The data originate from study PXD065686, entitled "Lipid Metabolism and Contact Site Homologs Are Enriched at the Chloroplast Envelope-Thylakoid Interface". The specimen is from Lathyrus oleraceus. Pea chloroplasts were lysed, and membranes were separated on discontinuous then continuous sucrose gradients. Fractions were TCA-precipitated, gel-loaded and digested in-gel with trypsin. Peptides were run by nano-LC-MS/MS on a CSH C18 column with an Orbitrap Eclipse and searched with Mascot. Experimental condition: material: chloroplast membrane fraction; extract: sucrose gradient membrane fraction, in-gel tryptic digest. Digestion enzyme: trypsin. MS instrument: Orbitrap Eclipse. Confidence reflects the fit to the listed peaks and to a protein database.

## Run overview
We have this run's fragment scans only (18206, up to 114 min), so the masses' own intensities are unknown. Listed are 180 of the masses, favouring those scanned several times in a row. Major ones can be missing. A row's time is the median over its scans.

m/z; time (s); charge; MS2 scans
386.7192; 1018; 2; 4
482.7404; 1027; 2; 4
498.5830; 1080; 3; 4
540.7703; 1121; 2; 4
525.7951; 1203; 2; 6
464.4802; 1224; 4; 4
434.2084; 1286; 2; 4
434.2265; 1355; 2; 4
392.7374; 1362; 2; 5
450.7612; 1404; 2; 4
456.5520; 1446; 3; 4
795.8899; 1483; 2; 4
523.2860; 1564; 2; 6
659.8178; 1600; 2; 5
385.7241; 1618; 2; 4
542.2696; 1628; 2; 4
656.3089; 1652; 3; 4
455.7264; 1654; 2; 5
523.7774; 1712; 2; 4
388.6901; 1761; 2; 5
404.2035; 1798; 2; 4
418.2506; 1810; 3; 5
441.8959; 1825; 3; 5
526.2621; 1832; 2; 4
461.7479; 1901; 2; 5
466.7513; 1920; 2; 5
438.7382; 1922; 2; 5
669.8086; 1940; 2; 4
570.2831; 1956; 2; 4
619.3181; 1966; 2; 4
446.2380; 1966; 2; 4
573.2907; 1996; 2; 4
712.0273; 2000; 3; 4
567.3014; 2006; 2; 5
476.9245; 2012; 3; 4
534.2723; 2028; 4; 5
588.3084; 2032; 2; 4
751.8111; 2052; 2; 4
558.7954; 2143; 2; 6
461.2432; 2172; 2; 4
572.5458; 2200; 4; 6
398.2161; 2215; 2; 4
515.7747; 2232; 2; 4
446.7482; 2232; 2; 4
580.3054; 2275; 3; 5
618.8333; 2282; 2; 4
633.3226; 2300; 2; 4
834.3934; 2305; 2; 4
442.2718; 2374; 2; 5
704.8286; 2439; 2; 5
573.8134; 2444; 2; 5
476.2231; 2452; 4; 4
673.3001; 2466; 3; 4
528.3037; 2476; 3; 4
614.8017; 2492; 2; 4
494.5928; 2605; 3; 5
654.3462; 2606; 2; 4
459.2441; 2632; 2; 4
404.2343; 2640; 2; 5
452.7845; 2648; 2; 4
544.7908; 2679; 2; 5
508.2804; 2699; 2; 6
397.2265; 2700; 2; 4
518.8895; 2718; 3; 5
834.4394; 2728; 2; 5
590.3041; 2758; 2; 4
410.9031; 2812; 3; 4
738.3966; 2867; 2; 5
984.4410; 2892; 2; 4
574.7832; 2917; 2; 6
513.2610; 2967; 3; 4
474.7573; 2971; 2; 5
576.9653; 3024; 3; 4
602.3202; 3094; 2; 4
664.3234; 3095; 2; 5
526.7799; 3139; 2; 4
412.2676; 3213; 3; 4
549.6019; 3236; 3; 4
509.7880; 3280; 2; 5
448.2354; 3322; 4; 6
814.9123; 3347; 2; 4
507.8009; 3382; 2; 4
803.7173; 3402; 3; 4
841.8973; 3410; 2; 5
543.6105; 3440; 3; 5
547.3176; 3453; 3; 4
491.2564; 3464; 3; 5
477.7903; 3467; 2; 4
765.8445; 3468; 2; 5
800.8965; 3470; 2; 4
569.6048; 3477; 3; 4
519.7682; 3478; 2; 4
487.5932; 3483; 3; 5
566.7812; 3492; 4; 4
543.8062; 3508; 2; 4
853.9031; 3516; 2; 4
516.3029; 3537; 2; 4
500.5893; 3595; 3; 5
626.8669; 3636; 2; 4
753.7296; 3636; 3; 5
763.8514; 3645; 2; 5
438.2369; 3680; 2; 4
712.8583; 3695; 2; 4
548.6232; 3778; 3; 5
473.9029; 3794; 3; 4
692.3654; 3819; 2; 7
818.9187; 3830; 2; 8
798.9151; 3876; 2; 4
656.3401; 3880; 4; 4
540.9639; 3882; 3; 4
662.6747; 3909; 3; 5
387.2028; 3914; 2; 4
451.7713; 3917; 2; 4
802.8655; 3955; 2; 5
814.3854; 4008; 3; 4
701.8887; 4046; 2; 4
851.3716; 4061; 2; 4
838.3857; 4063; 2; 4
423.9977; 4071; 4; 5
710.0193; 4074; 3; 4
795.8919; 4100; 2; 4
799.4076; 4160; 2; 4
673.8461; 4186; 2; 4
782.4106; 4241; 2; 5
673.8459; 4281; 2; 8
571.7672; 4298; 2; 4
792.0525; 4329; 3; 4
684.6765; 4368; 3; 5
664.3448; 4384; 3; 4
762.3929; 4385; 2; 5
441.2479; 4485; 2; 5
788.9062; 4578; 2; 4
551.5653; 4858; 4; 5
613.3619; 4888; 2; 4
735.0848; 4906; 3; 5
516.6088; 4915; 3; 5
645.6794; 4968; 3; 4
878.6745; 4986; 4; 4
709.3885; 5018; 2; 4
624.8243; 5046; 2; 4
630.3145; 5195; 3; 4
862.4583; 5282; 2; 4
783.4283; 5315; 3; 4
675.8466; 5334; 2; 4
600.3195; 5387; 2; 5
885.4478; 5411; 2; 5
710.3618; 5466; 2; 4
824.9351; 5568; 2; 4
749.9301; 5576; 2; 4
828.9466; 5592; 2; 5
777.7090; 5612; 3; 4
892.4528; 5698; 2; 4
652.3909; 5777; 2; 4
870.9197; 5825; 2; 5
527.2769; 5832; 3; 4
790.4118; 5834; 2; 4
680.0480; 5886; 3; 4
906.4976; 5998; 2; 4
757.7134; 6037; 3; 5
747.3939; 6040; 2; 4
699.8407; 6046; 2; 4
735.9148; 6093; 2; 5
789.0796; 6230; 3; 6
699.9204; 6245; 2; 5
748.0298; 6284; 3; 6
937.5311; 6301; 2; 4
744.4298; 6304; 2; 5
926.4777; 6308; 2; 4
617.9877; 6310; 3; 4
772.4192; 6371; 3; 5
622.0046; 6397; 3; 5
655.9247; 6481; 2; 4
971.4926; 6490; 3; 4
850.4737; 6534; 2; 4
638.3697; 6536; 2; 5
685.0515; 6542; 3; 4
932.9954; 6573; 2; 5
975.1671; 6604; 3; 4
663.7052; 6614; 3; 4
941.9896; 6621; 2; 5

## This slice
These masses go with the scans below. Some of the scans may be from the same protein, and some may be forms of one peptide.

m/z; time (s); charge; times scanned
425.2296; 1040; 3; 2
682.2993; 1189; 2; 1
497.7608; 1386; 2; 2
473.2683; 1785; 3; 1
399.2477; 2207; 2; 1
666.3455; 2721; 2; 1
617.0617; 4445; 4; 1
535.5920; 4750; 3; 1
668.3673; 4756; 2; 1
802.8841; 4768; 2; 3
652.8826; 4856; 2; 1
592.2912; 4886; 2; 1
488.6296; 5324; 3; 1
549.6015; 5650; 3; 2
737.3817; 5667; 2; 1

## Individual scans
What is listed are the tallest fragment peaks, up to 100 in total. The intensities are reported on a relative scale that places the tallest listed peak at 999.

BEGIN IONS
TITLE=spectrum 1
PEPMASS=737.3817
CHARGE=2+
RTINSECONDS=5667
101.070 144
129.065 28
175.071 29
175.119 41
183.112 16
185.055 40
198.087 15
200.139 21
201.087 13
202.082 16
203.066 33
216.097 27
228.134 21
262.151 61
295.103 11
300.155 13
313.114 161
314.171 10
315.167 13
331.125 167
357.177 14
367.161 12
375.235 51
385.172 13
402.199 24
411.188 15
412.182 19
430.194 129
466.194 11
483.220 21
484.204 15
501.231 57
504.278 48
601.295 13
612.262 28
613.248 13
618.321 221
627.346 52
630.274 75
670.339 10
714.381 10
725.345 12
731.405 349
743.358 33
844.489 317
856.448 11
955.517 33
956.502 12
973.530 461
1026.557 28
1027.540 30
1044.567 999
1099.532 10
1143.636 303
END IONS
Proposed peptide: DSQVAEILNEISR
Match confidence: 99%
Lower-ranked matches: none
Source protein: Armadillo-like repeats domain-containing protein (KIW84_063209, A0A9D4W7Y8)
Explained peaks: [(175.119, "y1 +R"), (262.151, "y2 +S"), (375.235, "y3 +I"), (504.278, "y4 +E"), (618.321, "y5 +N"), (731.405, "y6 +L"), (844.489, "y7 +I"), (973.530, "y8 +E"), (1044.567, "y9 +A"), (1143.636, "y10 +V"), (203.066, "b2 +DS"), (331.125, "b3 +Q"), (430.194, "b4 +V"), (501.231, "b5 +A"), (630.274, "b6 +E"), (743.358, "b7 +I"), (856.448, "b8 +L"), (1099.532, "b10 +NE"), (601.295, "y5-NH3"), (714.381, "y6-NH3"), (955.517, "y8-H2O"), (956.502, "y8-NH3"), (1026.557, "y9-H2O"), (1027.540, "y9-NH3"), (627.346, "y11-H2O++"), (185.055, "b2-H2O"), (313.114, "b3-H2O"), (412.182, "b4-H2O"), (483.220, "b5-H2O"), (484.204, "b5-NH3"), (612.262, "b6-H2O"), (613.248, "b6-NH3"), (725.345, "b7-H2O"), (175.071, "a2"), (402.199, "a4"), (198.087, "SQ-H2O internal"), (200.139, "QV-CO internal"), (201.087, "AE internal"), (216.097, "SQ internal"), (228.134, "QV internal"), (300.155, "VAE internal"), (314.171, "AEI internal"), (315.167, "SQV internal"), (357.177, "LNE internal"), (101.070, "imm. Q")]

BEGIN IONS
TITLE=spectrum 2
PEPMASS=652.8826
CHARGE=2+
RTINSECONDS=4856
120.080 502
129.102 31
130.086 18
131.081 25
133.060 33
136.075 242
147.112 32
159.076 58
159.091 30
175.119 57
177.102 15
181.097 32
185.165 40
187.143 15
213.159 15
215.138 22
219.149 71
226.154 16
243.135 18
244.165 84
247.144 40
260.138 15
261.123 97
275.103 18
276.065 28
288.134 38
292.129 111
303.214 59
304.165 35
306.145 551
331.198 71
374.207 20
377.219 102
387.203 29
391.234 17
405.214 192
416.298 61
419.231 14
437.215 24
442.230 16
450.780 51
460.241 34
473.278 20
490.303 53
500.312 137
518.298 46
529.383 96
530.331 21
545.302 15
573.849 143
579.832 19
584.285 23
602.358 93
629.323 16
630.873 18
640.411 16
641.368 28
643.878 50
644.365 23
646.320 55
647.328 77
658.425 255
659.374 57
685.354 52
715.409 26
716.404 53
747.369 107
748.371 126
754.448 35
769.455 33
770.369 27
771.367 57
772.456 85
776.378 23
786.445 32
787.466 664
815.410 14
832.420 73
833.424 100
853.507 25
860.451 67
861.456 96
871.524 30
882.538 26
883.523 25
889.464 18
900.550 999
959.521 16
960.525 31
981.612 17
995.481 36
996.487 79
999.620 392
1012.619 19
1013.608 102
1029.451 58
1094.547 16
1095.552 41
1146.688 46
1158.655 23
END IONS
Proposed peptide: TGFVLEEILRK
Match confidence: 99%
Lower-ranked matches: none
Source protein: Armadillo-like repeats domain-containing protein (KIW84_063209, A0A9D4W7Y8)
Explained peaks: [(147.112, "y1 +K"), (303.214, "y2 +R"), (416.298, "y3 +L"), (529.383, "y4 +I"), (658.425, "y5 +E"), (787.466, "y6 +E"), (900.550, "y7 +L"), (450.780, "y7++"), (999.620, "y8 +V"), (500.312, "y8++"), (1146.688, "y9 +F"), (573.849, "y9++"), (602.358, "y10++ +G"), (159.076, "b2 +TG"), (306.145, "b3 +F"), (405.214, "b4 +V"), (518.298, "b5 +L"), (776.378, "b7 +EE"), (889.464, "b8 +I"), (1158.655, "b10 +LR"), (579.832, "b10++"), (129.102, "y1-H2O"), (130.086, "y1-NH3"), (640.411, "y5-H2O"), (769.455, "y6-H2O"), (882.538, "y7-H2O"), (883.523, "y7-NH3"), (981.612, "y8-H2O"), (288.134, "b3-H2O"), (387.203, "b4-H2O"), (629.323, "b6-H2O"), (131.081, "a2"), (377.219, "a4"), (490.303, "a5"), (643.878, "parent-H2O++"), (644.365, "parent-NH3++"), (185.165, "VL-CO internal"), (213.159, "VL internal"), (215.138, "LE-CO internal"), (219.149, "FV-CO internal"), (243.135, "LE internal"), (247.144, "FV internal"), (304.165, "GFV internal"), (120.080, "imm. F")]
Another precursor seems to contribute: KAQVEEFYVITWESPK (3+), giving y2 244.165, y3 331.198, y4 460.241, y5 646.320, b6 685.354, y6 747.369, b7 832.420, y7 860.451, y8 959.521, b8 995.481, b9 1094.547

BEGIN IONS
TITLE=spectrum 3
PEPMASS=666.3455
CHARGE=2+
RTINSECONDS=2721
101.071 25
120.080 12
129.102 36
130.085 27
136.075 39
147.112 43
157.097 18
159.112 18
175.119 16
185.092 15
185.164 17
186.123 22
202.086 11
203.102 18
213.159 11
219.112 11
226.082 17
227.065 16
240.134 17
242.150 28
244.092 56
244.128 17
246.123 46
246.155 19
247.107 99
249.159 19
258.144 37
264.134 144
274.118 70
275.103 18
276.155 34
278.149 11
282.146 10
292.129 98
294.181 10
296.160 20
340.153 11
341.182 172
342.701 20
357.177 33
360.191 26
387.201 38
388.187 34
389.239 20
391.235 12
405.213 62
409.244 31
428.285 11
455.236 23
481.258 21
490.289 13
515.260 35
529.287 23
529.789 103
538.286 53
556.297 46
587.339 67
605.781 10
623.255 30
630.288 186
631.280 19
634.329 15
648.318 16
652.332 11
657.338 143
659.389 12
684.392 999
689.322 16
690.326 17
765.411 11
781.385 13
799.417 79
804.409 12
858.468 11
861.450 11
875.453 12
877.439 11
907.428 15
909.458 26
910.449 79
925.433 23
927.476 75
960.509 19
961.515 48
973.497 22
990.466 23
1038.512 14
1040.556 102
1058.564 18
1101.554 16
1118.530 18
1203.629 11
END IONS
Proposed peptide: QYIQDPPTIEK
Match confidence: 99%
Lower-ranked matches: none
Source protein: Mitochondrial ATP synthase subunit G protein (KIW84_070560, A0A9D4ZTR7)
Explained peaks: [(147.112, "y1 +K"), (276.155, "y2 +E"), (389.239, "y3 +I"), (490.289, "y4 +T"), (587.339, "y5 +P"), (684.392, "y6 +P"), (342.701, "y6++"), (799.417, "y7 +D"), (927.476, "y8 +Q"), (1040.556, "y9 +I"), (1203.629, "y10 +Y"), (292.129, "b2 +QY"), (405.213, "b3 +I"), (129.102, "y1-H2O"), (130.085, "y1-NH3"), (258.144, "y2-H2O"), (909.458, "y8-H2O"), (910.449, "y8-NH3"), (455.236, "y8-H2O++"), (274.118, "b2-H2O"), (275.103, "b2-NH3"), (387.201, "b3-H2O"), (388.187, "b3-NH3"), (515.260, "b4-H2O"), (630.288, "b5-H2O"), (925.433, "b8-H2O"), (101.071, "a1"), (264.134, "a2"), (657.338, "parent-H2O++"), (242.150, "IQ internal"), (244.092, "QD internal"), (278.149, "PPT-H2O internal"), (296.160, "PPT internal"), (357.177, "IQD internal"), (409.244, "PPTI internal"), (538.286, "PPTIE internal"), (136.075, "imm. Y")]

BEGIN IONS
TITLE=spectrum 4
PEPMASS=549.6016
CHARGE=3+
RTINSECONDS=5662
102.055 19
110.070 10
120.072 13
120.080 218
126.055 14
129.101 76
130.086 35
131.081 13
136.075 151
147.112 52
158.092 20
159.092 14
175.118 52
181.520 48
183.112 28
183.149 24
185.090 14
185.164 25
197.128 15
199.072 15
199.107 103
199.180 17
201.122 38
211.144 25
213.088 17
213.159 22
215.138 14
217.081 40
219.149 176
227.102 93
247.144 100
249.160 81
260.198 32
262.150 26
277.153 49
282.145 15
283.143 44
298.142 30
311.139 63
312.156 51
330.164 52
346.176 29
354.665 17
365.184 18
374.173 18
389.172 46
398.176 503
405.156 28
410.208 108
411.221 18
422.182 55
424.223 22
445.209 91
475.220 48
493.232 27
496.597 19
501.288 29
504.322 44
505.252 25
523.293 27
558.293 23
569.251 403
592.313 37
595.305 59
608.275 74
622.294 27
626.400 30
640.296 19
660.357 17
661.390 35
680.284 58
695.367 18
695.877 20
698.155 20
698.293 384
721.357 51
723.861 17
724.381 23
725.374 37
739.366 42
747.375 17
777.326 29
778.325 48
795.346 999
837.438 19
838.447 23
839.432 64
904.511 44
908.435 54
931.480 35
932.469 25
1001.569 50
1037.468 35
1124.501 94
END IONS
Proposed peptide: VFYLSELPEFC[Carbamidomethyl]SR
Match confidence: 99%
Lower-ranked matches: none
Source protein: Armadillo-like repeats domain-containing protein (KIW84_063209, A0A9D4W7Y8)
Explained peaks: [(175.118, "y1 +R"), (262.150, "y2 +S"), (422.182, "y3 +C[Carbamidomethyl]"), (569.251, "y4 +F"), (698.293, "y5 +E"), (795.346, "y6 +P"), (398.176, "y6++"), (908.435, "y7 +L"), (1037.468, "y8 +E"), (1124.501, "y9 +S"), (247.144, "b2 +VF"), (410.208, "b3 +Y"), (523.293, "b4 +L"), (739.366, "b6 +SE"), (158.092, "y1-NH3"), (405.156, "y3-NH3"), (680.284, "y5-H2O"), (778.325, "y6-NH3"), (389.172, "y6-H2O++"), (592.313, "b5-H2O"), (721.357, "b6-H2O"), (219.149, "a2"), (183.112, "LS-H2O internal"), (183.149, "LP-CO internal"), (199.072, "SE-H2O internal"), (199.107, "PE-CO internal"), (201.122, "LS internal"), (211.144, "LP internal"), (217.081, "SE internal"), (227.102, "PE internal"), (249.160, "YL-CO internal"), (277.153, "YL internal"), (283.143, "FY-CO internal"), (311.139, "FY internal"), (312.156, "LSE-H2O internal"), (330.164, "LSE internal"), (374.173, "PEF internal"), (424.223, "FYL internal"), (493.232, "YLSE internal"), (102.055, "imm. E"), (120.080, "imm. F"), (136.075, "imm. Y")]

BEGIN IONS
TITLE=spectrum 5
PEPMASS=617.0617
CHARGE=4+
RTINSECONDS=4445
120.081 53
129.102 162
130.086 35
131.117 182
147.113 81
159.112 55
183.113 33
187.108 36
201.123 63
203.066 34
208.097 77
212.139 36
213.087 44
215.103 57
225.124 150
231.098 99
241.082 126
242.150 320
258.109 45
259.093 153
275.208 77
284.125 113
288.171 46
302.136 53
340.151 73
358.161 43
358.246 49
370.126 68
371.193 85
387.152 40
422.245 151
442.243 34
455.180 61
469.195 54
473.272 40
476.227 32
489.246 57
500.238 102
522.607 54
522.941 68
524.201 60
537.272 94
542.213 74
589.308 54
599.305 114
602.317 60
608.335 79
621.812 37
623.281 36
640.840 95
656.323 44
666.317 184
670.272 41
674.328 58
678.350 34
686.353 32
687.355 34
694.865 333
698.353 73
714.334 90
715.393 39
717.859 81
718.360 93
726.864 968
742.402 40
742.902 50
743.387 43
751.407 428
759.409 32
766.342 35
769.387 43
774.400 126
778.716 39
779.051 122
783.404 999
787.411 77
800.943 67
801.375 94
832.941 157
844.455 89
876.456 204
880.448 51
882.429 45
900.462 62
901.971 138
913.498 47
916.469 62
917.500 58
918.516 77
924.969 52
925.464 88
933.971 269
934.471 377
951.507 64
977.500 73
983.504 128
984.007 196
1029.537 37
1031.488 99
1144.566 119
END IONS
Proposed peptide: LQEEVDSVLGDRFPTIEDM[Oxidation]KK
Match confidence: 99%
Lower-ranked matches: none
Source protein: Protein LUTEIN DEFICIENT 5, chloroplastic (KIW84_033458, A0A9D4XWY2)
Explained peaks: [(147.113, "y1 +K"), (275.208, "y2 +K"), (422.245, "y3 +M[Oxidation]"), (537.272, "y4 +D"), (666.317, "y5 +E"), (880.448, "y7 +TI"), (977.500, "y8 +P"), (640.840, "y10++ +RF"), (698.353, "y11++ +D"), (726.864, "y12++ +G"), (783.404, "y13++ +L"), (522.607, "y13+++"), (832.941, "y14++ +V"), (876.456, "y15++ +S"), (933.971, "y16++ +D"), (983.504, "y17++ +V"), (242.150, "b2 +LQ"), (371.193, "b3 +E"), (500.238, "b4 +E"), (599.305, "b5 +V"), (714.334, "b6 +D"), (900.462, "b16++"), (129.102, "y1-H2O"), (130.086, "y1-NH3"), (358.246, "y3-CH4SO"), (473.272, "y4-CH4SO"), (602.317, "y5-CH4SO"), (913.498, "y8-CH4SO"), (694.865, "y12-CH4SO++"), (717.859, "y12-H2O++"), (751.407, "y13-CH4SO++"), (774.400, "y13-H2O++"), (800.943, "y14-CH4SO++"), (844.455, "y15-CH4SO++"), (901.971, "y16-CH4SO++"), (924.969, "y16-H2O++"), (925.464, "y16-NH3++"), (951.507, "y17-CH4SO++"), (225.124, "b2-NH3"), (882.429, "b8-H2O"), (159.112, "SV-CO internal"), (187.108, "SV internal"), (203.066, "DS internal"), (215.103, "VD internal"), (231.098, "EE-CO internal"), (241.082, "EE-H2O internal"), (258.109, "QE internal"), (259.093, "EE internal"), (284.125, "VDS-H2O internal"), (302.136, "VDS internal"), (340.151, "EEV-H2O internal"), (358.161, "EEV internal"), (387.152, "QEE internal"), (442.243, "LGDR internal"), (476.227, "GDRF internal"), (120.081, "imm. F"), (522.941, "y13+++ isotope"), (718.360, "y12-H2O++ isotope"), (934.471, "y16++ isotope"), (984.007, "y17++ isotope")]

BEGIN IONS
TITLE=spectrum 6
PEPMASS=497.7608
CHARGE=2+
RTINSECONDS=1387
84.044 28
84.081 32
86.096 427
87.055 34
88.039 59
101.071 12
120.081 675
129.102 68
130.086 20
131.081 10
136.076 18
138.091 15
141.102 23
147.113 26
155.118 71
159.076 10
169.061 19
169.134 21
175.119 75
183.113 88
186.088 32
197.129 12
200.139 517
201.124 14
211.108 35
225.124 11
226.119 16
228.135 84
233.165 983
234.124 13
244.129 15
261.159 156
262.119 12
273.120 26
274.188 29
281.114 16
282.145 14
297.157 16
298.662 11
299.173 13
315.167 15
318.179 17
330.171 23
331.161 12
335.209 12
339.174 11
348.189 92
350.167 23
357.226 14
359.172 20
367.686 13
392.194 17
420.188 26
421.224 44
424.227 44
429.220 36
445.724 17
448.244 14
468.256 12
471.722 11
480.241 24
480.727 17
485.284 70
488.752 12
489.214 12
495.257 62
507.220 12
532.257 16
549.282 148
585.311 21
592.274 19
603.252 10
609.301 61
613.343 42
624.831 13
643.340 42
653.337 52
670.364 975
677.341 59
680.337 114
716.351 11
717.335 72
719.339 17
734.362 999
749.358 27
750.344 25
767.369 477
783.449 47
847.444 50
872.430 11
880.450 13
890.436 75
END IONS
Proposed peptide: FIGQQM[Oxidation]VR
Match confidence: 99%
Lower-ranked matches: none
Source protein: Homoserine kinase (KIW84_020019, A0A9D4Y642)
Explained peaks: [(175.119, "y1 +R"), (274.188, "y2 +V"), (421.224, "y3 +M[Oxidation]"), (549.282, "y4 +Q"), (677.341, "y5 +Q"), (339.174, "y5++"), (734.362, "y6 +G"), (367.686, "y6++"), (847.444, "y7 +I"), (424.227, "y7++"), (261.159, "b2 +FI"), (318.179, "b3 +G"), (357.226, "y3-CH4SO"), (485.284, "y4-CH4SO"), (532.257, "y4-NH3"), (613.343, "y5-CH4SO"), (670.364, "y6-CH4SO"), (717.335, "y6-NH3"), (359.172, "y6-NH3++"), (783.449, "y7-CH4SO"), (233.165, "a2"), (488.752, "parent-H2O++"), (186.088, "GQ internal"), (299.173, "IGQ internal"), (84.044, "imm. Q-NH3"), (86.096, "imm. L/I"), (101.071, "imm. Q"), (120.081, "imm. F")]

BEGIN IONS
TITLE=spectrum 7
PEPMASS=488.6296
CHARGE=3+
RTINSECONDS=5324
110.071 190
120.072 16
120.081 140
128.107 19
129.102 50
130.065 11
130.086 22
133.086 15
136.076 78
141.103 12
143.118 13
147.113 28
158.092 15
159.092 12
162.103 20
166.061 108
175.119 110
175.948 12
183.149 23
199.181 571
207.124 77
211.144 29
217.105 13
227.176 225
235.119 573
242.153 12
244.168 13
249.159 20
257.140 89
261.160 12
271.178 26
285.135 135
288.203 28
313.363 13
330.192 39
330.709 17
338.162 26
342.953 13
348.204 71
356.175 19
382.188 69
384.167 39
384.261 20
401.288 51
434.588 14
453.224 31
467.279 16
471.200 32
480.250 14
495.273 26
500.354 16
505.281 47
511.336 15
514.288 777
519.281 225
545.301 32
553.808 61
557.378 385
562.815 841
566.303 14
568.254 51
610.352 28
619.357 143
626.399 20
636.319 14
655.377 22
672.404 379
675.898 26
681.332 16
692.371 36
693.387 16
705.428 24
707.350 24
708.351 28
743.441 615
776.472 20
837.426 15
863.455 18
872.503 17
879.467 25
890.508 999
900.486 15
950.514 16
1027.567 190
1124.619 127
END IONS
Proposed peptide: not identified

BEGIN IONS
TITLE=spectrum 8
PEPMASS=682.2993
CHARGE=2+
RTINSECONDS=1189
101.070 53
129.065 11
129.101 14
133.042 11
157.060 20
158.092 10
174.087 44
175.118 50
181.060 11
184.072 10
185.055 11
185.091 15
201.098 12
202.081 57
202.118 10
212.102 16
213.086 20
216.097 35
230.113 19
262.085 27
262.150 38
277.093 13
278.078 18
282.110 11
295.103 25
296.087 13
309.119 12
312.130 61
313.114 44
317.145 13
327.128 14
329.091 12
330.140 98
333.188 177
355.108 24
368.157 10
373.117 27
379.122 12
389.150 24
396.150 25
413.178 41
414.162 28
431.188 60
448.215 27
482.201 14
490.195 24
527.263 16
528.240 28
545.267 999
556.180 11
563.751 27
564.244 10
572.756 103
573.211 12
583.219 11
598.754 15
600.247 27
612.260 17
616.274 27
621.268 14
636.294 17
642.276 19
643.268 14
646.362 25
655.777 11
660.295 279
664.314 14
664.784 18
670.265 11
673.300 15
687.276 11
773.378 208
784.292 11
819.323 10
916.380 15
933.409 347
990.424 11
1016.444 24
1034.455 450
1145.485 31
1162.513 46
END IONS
Proposed peptide: NSQTC[Carbamidomethyl]LDPDASR
Match confidence: 99%
Lower-ranked matches: none
Source protein: Glucose-1-phosphate adenylyltransferase (KIW84_053106, A0A9D5AFT4)
Explained peaks: [(175.118, "y1 +R"), (262.150, "y2 +S"), (333.188, "y3 +A"), (448.215, "y4 +D"), (545.267, "y5 +P"), (660.295, "y6 +D"), (773.378, "y7 +L"), (933.409, "y8 +C[Carbamidomethyl]"), (1034.455, "y9 +T"), (1162.513, "y10 +Q"), (202.081, "b2 +NS"), (330.140, "b3 +Q"), (431.188, "b4 +T"), (819.323, "b7 +C[Carbamidomethyl]LD"), (916.380, "b8 +P"), (158.092, "y1-NH3"), (528.240, "y5-NH3"), (643.268, "y6-NH3"), (1016.444, "y9-H2O"), (1145.485, "y10-NH3"), (572.756, "y10-H2O++"), (616.274, "y11-H2O++"), (184.072, "b2-H2O"), (185.055, "b2-NH3"), (312.130, "b3-H2O"), (313.114, "b3-NH3"), (413.178, "b4-H2O"), (414.162, "b4-NH3"), (573.211, "b5-H2O"), (687.276, "b6-NH3"), (174.087, "a2"), (185.091, "DP-CO internal"), (202.118, "QT-CO internal"), (212.102, "QT-H2O internal"), (213.086, "DP internal"), (216.097, "SQ internal"), (230.113, "QT internal"), (262.085, "TC[Carbamidomethyl] internal"), (317.145, "SQT internal"), (389.150, "C[Carbamidomethyl]LD internal"), (490.195, "TC[Carbamidomethyl]LD internal"), (101.070, "imm. Q"), (133.042, "imm. C(cam)")]

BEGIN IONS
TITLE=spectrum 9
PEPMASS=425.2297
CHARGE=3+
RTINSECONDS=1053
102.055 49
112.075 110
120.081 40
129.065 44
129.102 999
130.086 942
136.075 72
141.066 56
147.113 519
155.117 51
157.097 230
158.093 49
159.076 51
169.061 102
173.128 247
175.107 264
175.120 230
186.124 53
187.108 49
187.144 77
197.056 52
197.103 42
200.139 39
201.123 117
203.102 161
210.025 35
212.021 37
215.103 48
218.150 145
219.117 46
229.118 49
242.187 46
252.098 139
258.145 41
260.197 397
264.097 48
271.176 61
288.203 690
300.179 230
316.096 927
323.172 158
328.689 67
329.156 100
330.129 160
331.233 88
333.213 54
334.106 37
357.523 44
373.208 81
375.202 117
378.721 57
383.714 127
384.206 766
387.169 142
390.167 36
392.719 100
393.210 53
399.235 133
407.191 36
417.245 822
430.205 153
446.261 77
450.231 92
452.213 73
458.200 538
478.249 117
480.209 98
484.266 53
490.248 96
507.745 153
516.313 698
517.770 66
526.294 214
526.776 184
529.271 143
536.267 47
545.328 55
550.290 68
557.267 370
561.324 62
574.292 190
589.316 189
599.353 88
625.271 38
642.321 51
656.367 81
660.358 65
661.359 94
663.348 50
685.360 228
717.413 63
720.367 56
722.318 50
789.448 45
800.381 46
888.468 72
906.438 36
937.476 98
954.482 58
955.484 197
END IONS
Proposed peptide: GRDEVKVDDLK
Match confidence: 99%
Lower-ranked matches: none
Source protein: Armadillo-like repeats domain-containing protein (KIW84_063209, A0A9D4W7Y8)
Explained peaks: [(147.113, "y1 +K"), (260.197, "y2 +L"), (490.248, "y4 +DD"), (589.316, "y5 +V"), (717.413, "y6 +K"), (329.156, "b3 +GRD"), (458.200, "b4 +E"), (557.267, "b5 +V"), (685.360, "b6 +K"), (392.719, "b7++ +V"), (450.231, "b8++ +D"), (507.745, "b9++ +D"), (129.102, "y1-H2O"), (130.086, "y1-NH3"), (242.187, "y2-H2O"), (197.103, "b2-NH3"), (383.714, "b7-H2O++"), (384.206, "b7-NH3++"), (430.205, "a4"), (529.271, "a5"), (330.129, "VDD internal"), (102.055, "imm. E")]
Another precursor seems to contribute: EGM[Oxidation]VELR (2+), giving y1 175.120, y2 288.203, b3 334.106, y3 417.245, y4 516.313, y5 663.348, y6 720.367

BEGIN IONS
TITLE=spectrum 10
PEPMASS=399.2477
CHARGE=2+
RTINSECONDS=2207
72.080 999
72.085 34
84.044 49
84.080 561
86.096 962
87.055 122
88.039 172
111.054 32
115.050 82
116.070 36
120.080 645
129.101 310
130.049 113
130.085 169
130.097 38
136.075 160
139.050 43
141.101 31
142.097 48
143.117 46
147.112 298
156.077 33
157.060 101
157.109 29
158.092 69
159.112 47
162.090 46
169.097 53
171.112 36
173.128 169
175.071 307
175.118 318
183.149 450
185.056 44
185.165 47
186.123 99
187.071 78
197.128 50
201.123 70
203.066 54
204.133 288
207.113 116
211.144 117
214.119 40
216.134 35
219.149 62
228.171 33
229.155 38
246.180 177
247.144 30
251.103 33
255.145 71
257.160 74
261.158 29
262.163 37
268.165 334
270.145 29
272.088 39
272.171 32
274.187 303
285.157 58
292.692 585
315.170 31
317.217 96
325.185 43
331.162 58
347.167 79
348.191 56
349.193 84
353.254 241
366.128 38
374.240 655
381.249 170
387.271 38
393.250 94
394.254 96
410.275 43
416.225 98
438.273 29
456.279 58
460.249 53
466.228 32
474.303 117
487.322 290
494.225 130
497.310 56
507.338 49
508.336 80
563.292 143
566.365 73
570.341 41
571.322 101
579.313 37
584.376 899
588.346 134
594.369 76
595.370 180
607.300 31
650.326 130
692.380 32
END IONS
Proposed peptide: GGVPIGIGK
Match confidence: 99%
Lower-ranked matches: none
Source protein: Glucose-1-phosphate adenylyltransferase (KIW84_053106, A0A9D5AFT4)
Explained peaks: [(147.112, "y1 +K"), (204.133, "y2 +G"), (317.217, "y3 +I"), (374.240, "y4 +G"), (487.322, "y5 +I"), (584.376, "y6 +P"), (292.692, "y6++"), (115.050, "b2 +GG"), (214.119, "b3 +V"), (129.101, "y1-H2O"), (130.085, "y1-NH3"), (87.055, "a2"), (186.123, "a3"), (268.165, "PIG internal"), (381.249, "PIGI internal"), (438.273, "PIGIG internal"), (72.080, "imm. V"), (84.080, "imm. K-NH3"), (86.096, "imm. L/I")]
Another precursor seems to contribute: KSDYINSIVR (3+), giving y1 175.118, b2 216.134, y2 274.187, b3 331.162, y3 387.271, y4 474.303, b4 494.225, y5 588.346

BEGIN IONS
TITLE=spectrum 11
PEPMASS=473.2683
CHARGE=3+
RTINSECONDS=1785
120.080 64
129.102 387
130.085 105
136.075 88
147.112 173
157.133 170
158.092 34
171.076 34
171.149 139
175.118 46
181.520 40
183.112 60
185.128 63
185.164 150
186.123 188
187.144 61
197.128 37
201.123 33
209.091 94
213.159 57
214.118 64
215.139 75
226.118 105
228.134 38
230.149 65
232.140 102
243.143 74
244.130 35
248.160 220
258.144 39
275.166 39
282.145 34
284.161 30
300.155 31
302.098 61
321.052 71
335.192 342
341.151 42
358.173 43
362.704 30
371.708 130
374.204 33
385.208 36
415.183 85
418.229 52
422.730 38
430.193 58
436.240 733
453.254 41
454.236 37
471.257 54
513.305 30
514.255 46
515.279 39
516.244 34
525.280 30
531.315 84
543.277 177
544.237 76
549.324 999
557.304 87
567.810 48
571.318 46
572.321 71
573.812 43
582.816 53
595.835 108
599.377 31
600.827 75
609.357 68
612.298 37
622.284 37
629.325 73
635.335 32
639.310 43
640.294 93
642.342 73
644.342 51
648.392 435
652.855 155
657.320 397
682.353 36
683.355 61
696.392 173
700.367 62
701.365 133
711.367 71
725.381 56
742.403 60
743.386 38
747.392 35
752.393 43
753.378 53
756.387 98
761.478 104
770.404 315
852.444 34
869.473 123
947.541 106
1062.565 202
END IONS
Proposed peptide: INKDGELVITSTK
Match confidence: 99%
Lower-ranked matches: none
Source protein: Prokaryotic-type class I peptide chain release factors domain-containing protein (KIW84_042112, A0A9D5AS68)
Explained peaks: [(147.112, "y1 +K"), (248.160, "y2 +T"), (335.192, "y3 +S"), (436.240, "y4 +T"), (549.324, "y5 +I"), (275.166, "y5++"), (648.392, "y6 +V"), (761.478, "y7 +L"), (947.541, "y9 +GE"), (1062.565, "y10 +D"), (595.835, "y11++ +K"), (652.855, "y12++ +N"), (228.134, "b2 +IN"), (471.257, "b4 +KD"), (657.320, "b6 +GE"), (770.404, "b7 +L"), (869.473, "b8 +V"), (129.102, "y1-H2O"), (130.085, "y1-NH3"), (230.149, "y2-H2O"), (418.229, "y4-H2O"), (531.315, "y5-H2O"), (644.342, "y12-NH3++"), (639.310, "b6-H2O"), (640.294, "b6-NH3"), (752.393, "b7-H2O"), (753.378, "b7-NH3"), (852.444, "b8-NH3"), (629.325, "a6"), (185.164, "LV-CO internal"), (187.144, "IT-CO internal"), (197.128, "IT-H2O internal"), (213.159, "LV internal"), (215.139, "IT internal"), (243.143, "NK internal"), (244.130, "KD internal"), (282.145, "GEL-H2O internal"), (300.155, "GEL internal"), (302.098, "DGE internal"), (358.173, "NKD internal"), (415.183, "DGEL internal"), (430.193, "KDGE internal")]

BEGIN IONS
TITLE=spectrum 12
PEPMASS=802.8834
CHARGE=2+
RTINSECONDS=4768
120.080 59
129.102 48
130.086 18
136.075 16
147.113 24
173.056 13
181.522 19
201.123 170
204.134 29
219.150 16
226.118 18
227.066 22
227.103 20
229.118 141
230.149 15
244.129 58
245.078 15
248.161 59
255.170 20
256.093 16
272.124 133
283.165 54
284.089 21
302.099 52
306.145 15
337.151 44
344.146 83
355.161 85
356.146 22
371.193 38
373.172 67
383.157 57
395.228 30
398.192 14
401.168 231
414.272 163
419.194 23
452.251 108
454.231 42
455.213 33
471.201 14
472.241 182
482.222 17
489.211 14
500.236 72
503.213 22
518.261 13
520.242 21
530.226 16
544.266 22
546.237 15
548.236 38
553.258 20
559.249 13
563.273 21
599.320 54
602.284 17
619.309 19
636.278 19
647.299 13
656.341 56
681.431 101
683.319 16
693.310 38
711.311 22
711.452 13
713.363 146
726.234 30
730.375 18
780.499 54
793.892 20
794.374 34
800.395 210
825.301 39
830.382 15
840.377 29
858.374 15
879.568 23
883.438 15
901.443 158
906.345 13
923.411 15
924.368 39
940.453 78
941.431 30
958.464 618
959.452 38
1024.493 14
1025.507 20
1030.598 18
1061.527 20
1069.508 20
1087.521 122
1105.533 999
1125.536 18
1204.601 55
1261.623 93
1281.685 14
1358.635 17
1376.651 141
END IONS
Proposed peptide: VEDGVFGTSGGFGFTK
Match confidence: 99%
Lower-ranked matches: none
Source protein: Photosystem II 22 kDa protein, chloroplastic (KIW84_052636, A0A0N7BU01)
Explained peaks: [(147.113, "y1 +K"), (248.161, "y2 +T"), (395.228, "y3 +F"), (452.251, "y4 +G"), (599.320, "y5 +F"), (656.341, "y6 +G"), (713.363, "y7 +G"), (800.395, "y8 +S"), (901.443, "y9 +T"), (958.464, "y10 +G"), (1105.533, "y11 +F"), (1204.601, "y12 +V"), (1261.623, "y13 +G"), (1376.651, "y14 +D"), (229.118, "b2 +VE"), (344.146, "b3 +D"), (401.168, "b4 +G"), (500.236, "b5 +V"), (647.299, "b6 +F"), (129.102, "y1-H2O"), (130.086, "y1-NH3"), (230.149, "y2-H2O"), (883.438, "y9-H2O"), (940.453, "y10-H2O"), (941.431, "y10-NH3"), (1087.521, "y11-H2O"), (544.266, "y11-H2O++"), (1358.635, "y14-H2O"), (383.157, "b4-H2O"), (482.222, "b5-H2O"), (201.123, "a2"), (373.172, "a4"), (472.241, "a5"), (619.309, "a6"), (794.374, "parent-NH3++"), (173.056, "DG internal"), (227.066, "ED-H2O internal"), (245.078, "ED internal"), (272.124, "DGV internal"), (284.089, "EDG-H2O internal"), (302.099, "EDG internal"), (306.145, "FGT internal"), (419.194, "DGVF internal"), (120.080, "imm. F")]

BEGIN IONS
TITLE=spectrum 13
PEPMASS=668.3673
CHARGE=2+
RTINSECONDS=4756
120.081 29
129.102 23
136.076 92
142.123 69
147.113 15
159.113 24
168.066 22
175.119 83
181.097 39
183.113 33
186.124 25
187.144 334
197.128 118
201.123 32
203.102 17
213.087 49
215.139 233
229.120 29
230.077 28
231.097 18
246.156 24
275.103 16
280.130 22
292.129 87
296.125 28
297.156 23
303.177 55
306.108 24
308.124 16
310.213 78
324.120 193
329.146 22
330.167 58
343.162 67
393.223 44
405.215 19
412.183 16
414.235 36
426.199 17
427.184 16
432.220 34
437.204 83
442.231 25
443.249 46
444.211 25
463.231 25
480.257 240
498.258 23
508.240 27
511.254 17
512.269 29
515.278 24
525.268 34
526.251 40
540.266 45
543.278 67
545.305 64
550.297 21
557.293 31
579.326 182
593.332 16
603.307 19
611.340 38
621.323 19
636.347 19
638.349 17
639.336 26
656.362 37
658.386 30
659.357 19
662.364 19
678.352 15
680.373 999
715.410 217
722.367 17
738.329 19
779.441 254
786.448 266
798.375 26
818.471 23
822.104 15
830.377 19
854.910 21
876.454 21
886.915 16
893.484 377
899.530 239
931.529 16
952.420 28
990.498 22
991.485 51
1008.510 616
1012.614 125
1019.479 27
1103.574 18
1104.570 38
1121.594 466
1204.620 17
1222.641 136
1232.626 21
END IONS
Proposed peptide: ITLDNVTVSFAR
Match confidence: 99%
Lower-ranked matches: none
Source protein: Prokaryotic-type class I peptide chain release factors domain-containing protein (KIW84_042112, A0A9D5AS68)
Explained peaks: [(175.119, "y1 +R"), (246.156, "y2 +A"), (393.223, "y3 +F"), (480.257, "y4 +S"), (579.326, "y5 +V"), (680.373, "y6 +T"), (779.441, "y7 +V"), (893.484, "y8 +N"), (1008.510, "y9 +D"), (1121.594, "y10 +L"), (1222.641, "y11 +T"), (215.139, "b2 +IT"), (443.249, "b4 +LD"), (557.293, "b5 +N"), (656.362, "b6 +V"), (463.231, "y4-NH3"), (662.364, "y6-H2O"), (876.454, "y8-NH3"), (990.498, "y9-H2O"), (991.485, "y9-NH3"), (1104.570, "y10-NH3"), (603.307, "y11-NH3++"), (197.128, "b2-H2O"), (310.213, "b3-H2O"), (540.266, "b5-NH3"), (638.349, "b6-H2O"), (639.336, "b6-NH3"), (187.144, "a2"), (659.357, "parent-H2O++"), (183.113, "VT-H2O internal"), (201.123, "VT internal"), (229.120, "LD internal"), (230.077, "DN internal"), (329.146, "DNV internal"), (330.167, "TLD internal"), (343.162, "LDN internal"), (405.215, "VSFA internal"), (414.235, "NVTV internal"), (442.231, "LDNV internal"), (444.211, "TLDN internal"), (120.081, "imm. F")]

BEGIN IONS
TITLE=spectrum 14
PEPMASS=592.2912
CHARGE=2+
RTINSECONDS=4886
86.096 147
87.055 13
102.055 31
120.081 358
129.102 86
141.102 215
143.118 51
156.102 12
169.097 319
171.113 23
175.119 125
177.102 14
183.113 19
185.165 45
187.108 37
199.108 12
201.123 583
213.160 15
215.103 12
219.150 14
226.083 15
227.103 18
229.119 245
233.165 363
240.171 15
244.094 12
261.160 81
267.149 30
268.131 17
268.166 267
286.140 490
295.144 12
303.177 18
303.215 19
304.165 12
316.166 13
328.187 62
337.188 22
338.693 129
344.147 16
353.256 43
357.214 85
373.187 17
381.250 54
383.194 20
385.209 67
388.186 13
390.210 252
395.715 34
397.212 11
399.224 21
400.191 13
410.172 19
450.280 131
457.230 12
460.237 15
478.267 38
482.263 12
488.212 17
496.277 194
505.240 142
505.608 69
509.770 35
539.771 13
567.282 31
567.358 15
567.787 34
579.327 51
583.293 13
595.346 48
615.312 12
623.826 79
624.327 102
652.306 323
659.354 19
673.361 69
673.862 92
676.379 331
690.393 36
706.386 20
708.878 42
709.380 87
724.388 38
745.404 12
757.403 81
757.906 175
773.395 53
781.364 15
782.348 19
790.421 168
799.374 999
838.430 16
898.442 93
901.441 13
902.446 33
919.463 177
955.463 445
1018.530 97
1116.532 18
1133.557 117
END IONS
Proposed peptide: DLGVFFDSGAR
Match confidence: 99%
Lower-ranked matches: none
Source protein: RRM domain-containing protein (KIW84_051668, A0A9D4WMP7)
Explained peaks: [(175.119, "y1 +R"), (303.177, "y3 +GA"), (390.210, "y4 +S"), (505.240, "y5 +D"), (652.306, "y6 +F"), (799.374, "y7 +F"), (400.191, "y7++"), (898.442, "y8 +V"), (955.463, "y9 +G"), (229.119, "b2 +DL"), (286.140, "b3 +G"), (385.209, "b4 +V"), (373.187, "y4-NH3"), (488.212, "y5-NH3"), (781.364, "y7-H2O"), (782.348, "y7-NH3"), (268.131, "b3-H2O"), (201.123, "a2"), (357.214, "a4"), (143.118, "LG-CO internal"), (171.113, "LG internal"), (267.149, "FF-CO internal"), (295.144, "FF internal"), (304.165, "GVF internal"), (410.172, "FFD internal"), (86.096, "imm. L/I"), (120.081, "imm. F")]
Another precursor seems to contribute: IFPAVLDVENPEFKR (3+), giving b2 261.160, y2 303.215, y3 450.280, y4 579.327, y5 676.379, y6 790.421, y7 919.463, y8 1018.530, y9 1133.557

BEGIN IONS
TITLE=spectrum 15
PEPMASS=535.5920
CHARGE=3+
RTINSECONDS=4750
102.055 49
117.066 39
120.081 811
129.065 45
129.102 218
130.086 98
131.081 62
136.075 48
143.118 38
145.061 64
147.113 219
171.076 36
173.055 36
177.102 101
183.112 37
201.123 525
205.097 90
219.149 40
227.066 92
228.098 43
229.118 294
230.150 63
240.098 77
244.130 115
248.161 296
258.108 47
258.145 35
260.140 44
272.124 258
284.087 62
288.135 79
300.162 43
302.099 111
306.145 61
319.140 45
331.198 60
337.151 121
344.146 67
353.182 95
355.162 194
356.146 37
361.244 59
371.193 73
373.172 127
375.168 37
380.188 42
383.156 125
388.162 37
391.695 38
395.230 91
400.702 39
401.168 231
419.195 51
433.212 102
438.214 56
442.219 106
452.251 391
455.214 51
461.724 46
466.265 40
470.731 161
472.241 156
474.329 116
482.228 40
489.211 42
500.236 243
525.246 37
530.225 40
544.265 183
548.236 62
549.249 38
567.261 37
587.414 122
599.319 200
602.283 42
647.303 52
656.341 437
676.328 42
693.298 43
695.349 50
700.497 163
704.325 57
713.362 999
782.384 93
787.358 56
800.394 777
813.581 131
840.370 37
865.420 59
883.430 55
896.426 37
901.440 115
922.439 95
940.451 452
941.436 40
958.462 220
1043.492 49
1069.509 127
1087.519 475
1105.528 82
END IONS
Same neutral mass as scan 12, in a different charge state and at about the same time. Recurring here: that scan's y4, y5, y6, y7, y8, y9, y10 and y11.
Proposed peptide: VEDGVFGTSGGFGFTK
Match confidence: 99%
Lower-ranked matches: none
Source protein: Photosystem II 22 kDa protein, chloroplastic (KIW84_052636, A0A0N7BU01)
Explained peaks: [(147.113, "y1 +K"), (248.161, "y2 +T"), (395.230, "y3 +F"), (452.251, "y4 +G"), (599.319, "y5 +F"), (300.162, "y5++"), (656.341, "y6 +G"), (713.362, "y7 +G"), (800.394, "y8 +S"), (400.702, "y8++"), (901.440, "y9 +T"), (958.462, "y10 +G"), (1105.528, "y11 +F"), (229.118, "b2 +VE"), (344.146, "b3 +D"), (401.168, "b4 +G"), (500.236, "b5 +V"), (647.303, "b6 +F"), (704.325, "b7 +G"), (129.102, "y1-H2O"), (130.086, "y1-NH3"), (230.150, "y2-H2O"), (695.349, "y7-H2O"), (782.384, "y8-H2O"), (391.695, "y8-H2O++"), (883.430, "y9-H2O"), (442.219, "y9-H2O++"), (940.451, "y10-H2O"), (941.436, "y10-NH3"), (470.731, "y10-H2O++"), (1087.519, "y11-H2O"), (544.265, "y11-H2O++"), (383.156, "b4-H2O"), (482.228, "b5-H2O"), (787.358, "b8-H2O"), (201.123, "a2"), (373.172, "a4"), (472.241, "a5"), (676.328, "a7"), (117.066, "SG-CO internal"), (145.061, "SG internal"), (173.055, "DG internal"), (177.102, "FG-CO internal"), (205.097, "FG internal"), (272.124, "DGV internal"), (284.087, "EDG-H2O internal"), (288.135, "FGT-H2O internal"), (302.099, "EDG internal"), (306.145, "FGT internal"), (319.140, "GGFG internal"), (419.195, "DGVF internal"), (102.055, "imm. E"), (120.081, "imm. F")]

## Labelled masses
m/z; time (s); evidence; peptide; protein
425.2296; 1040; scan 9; GRDEVKVDDLK; Armadillo-like repeats domain-containing protein (A0A9D4W7Y8)
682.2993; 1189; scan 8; NSQTC[Carbamidomethyl]LDPDASR; Glucose-1-phosphate adenylyltransferase (A0A9D5AFT4)
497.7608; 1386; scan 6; FIGQQM[Oxidation]VR; Homoserine kinase (A0A9D4Y642)
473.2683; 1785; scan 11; INKDGELVITSTK; Prokaryotic-type class I peptide chain release factors domain-containing protein (A0A9D5AS68)
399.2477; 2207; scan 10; GGVPIGIGK; Glucose-1-phosphate adenylyltransferase (A0A9D5AFT4)
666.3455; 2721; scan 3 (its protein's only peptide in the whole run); QYIQDPPTIEK; Mitochondrial ATP synthase subunit G protein (A0A9D4ZTR7) (rests on one peptide)
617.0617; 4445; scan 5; LQEEVDSVLGDRFPTIEDM[Oxidation]KK; Protein LUTEIN DEFICIENT 5, chloroplastic (A0A9D4XWY2)
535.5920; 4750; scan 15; VEDGVFGTSGGFGFTK; Photosystem II 22 kDa protein, chloroplastic (A0A0N7BU01)
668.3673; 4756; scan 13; ITLDNVTVSFAR; Prokaryotic-type class I peptide chain release factors domain-containing protein (A0A9D5AS68)
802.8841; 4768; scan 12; VEDGVFGTSGGFGFTK; Photosystem II 22 kDa protein, chloroplastic (A0A0N7BU01)
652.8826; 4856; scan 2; TGFVLEEILRK; Armadillo-like repeats domain-containing protein (A0A9D4W7Y8)
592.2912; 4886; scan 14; DLGVFFDSGAR; RRM domain-containing protein (A0A9D4WMP7)
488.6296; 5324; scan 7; unknown; -
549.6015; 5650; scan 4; VFYLSELPEFC[Carbamidomethyl]SR; Armadillo-like repeats domain-containing protein (A0A9D4W7Y8)
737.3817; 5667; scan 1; DSQVAEILNEISR; Armadillo-like repeats domain-containing protein (A0A9D4W7Y8)

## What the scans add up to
- Scans 1, 2, 4 and 9: 4 peptides of Armadillo-like repeats domain-containing protein (KIW84_063209, A0A9D4W7Y8). These scans cover residues 166-176, 182-192, 222-234 and 268-280 of its 330 residues.
- Scans 8 and 10: 2 peptides of Glucose-1-phosphate adenylyltransferase (KIW84_053106, A0A9D5AFT4). These scans cover residues 73-84 and 450-458 of its 516 residues.
- Scans 11 and 13: 2 peptides of Prokaryotic-type class I peptide chain release factors domain-containing protein (KIW84_042112, A0A9D5AS68). These scans cover residues 97-108 and 152-164 of its 233 residues.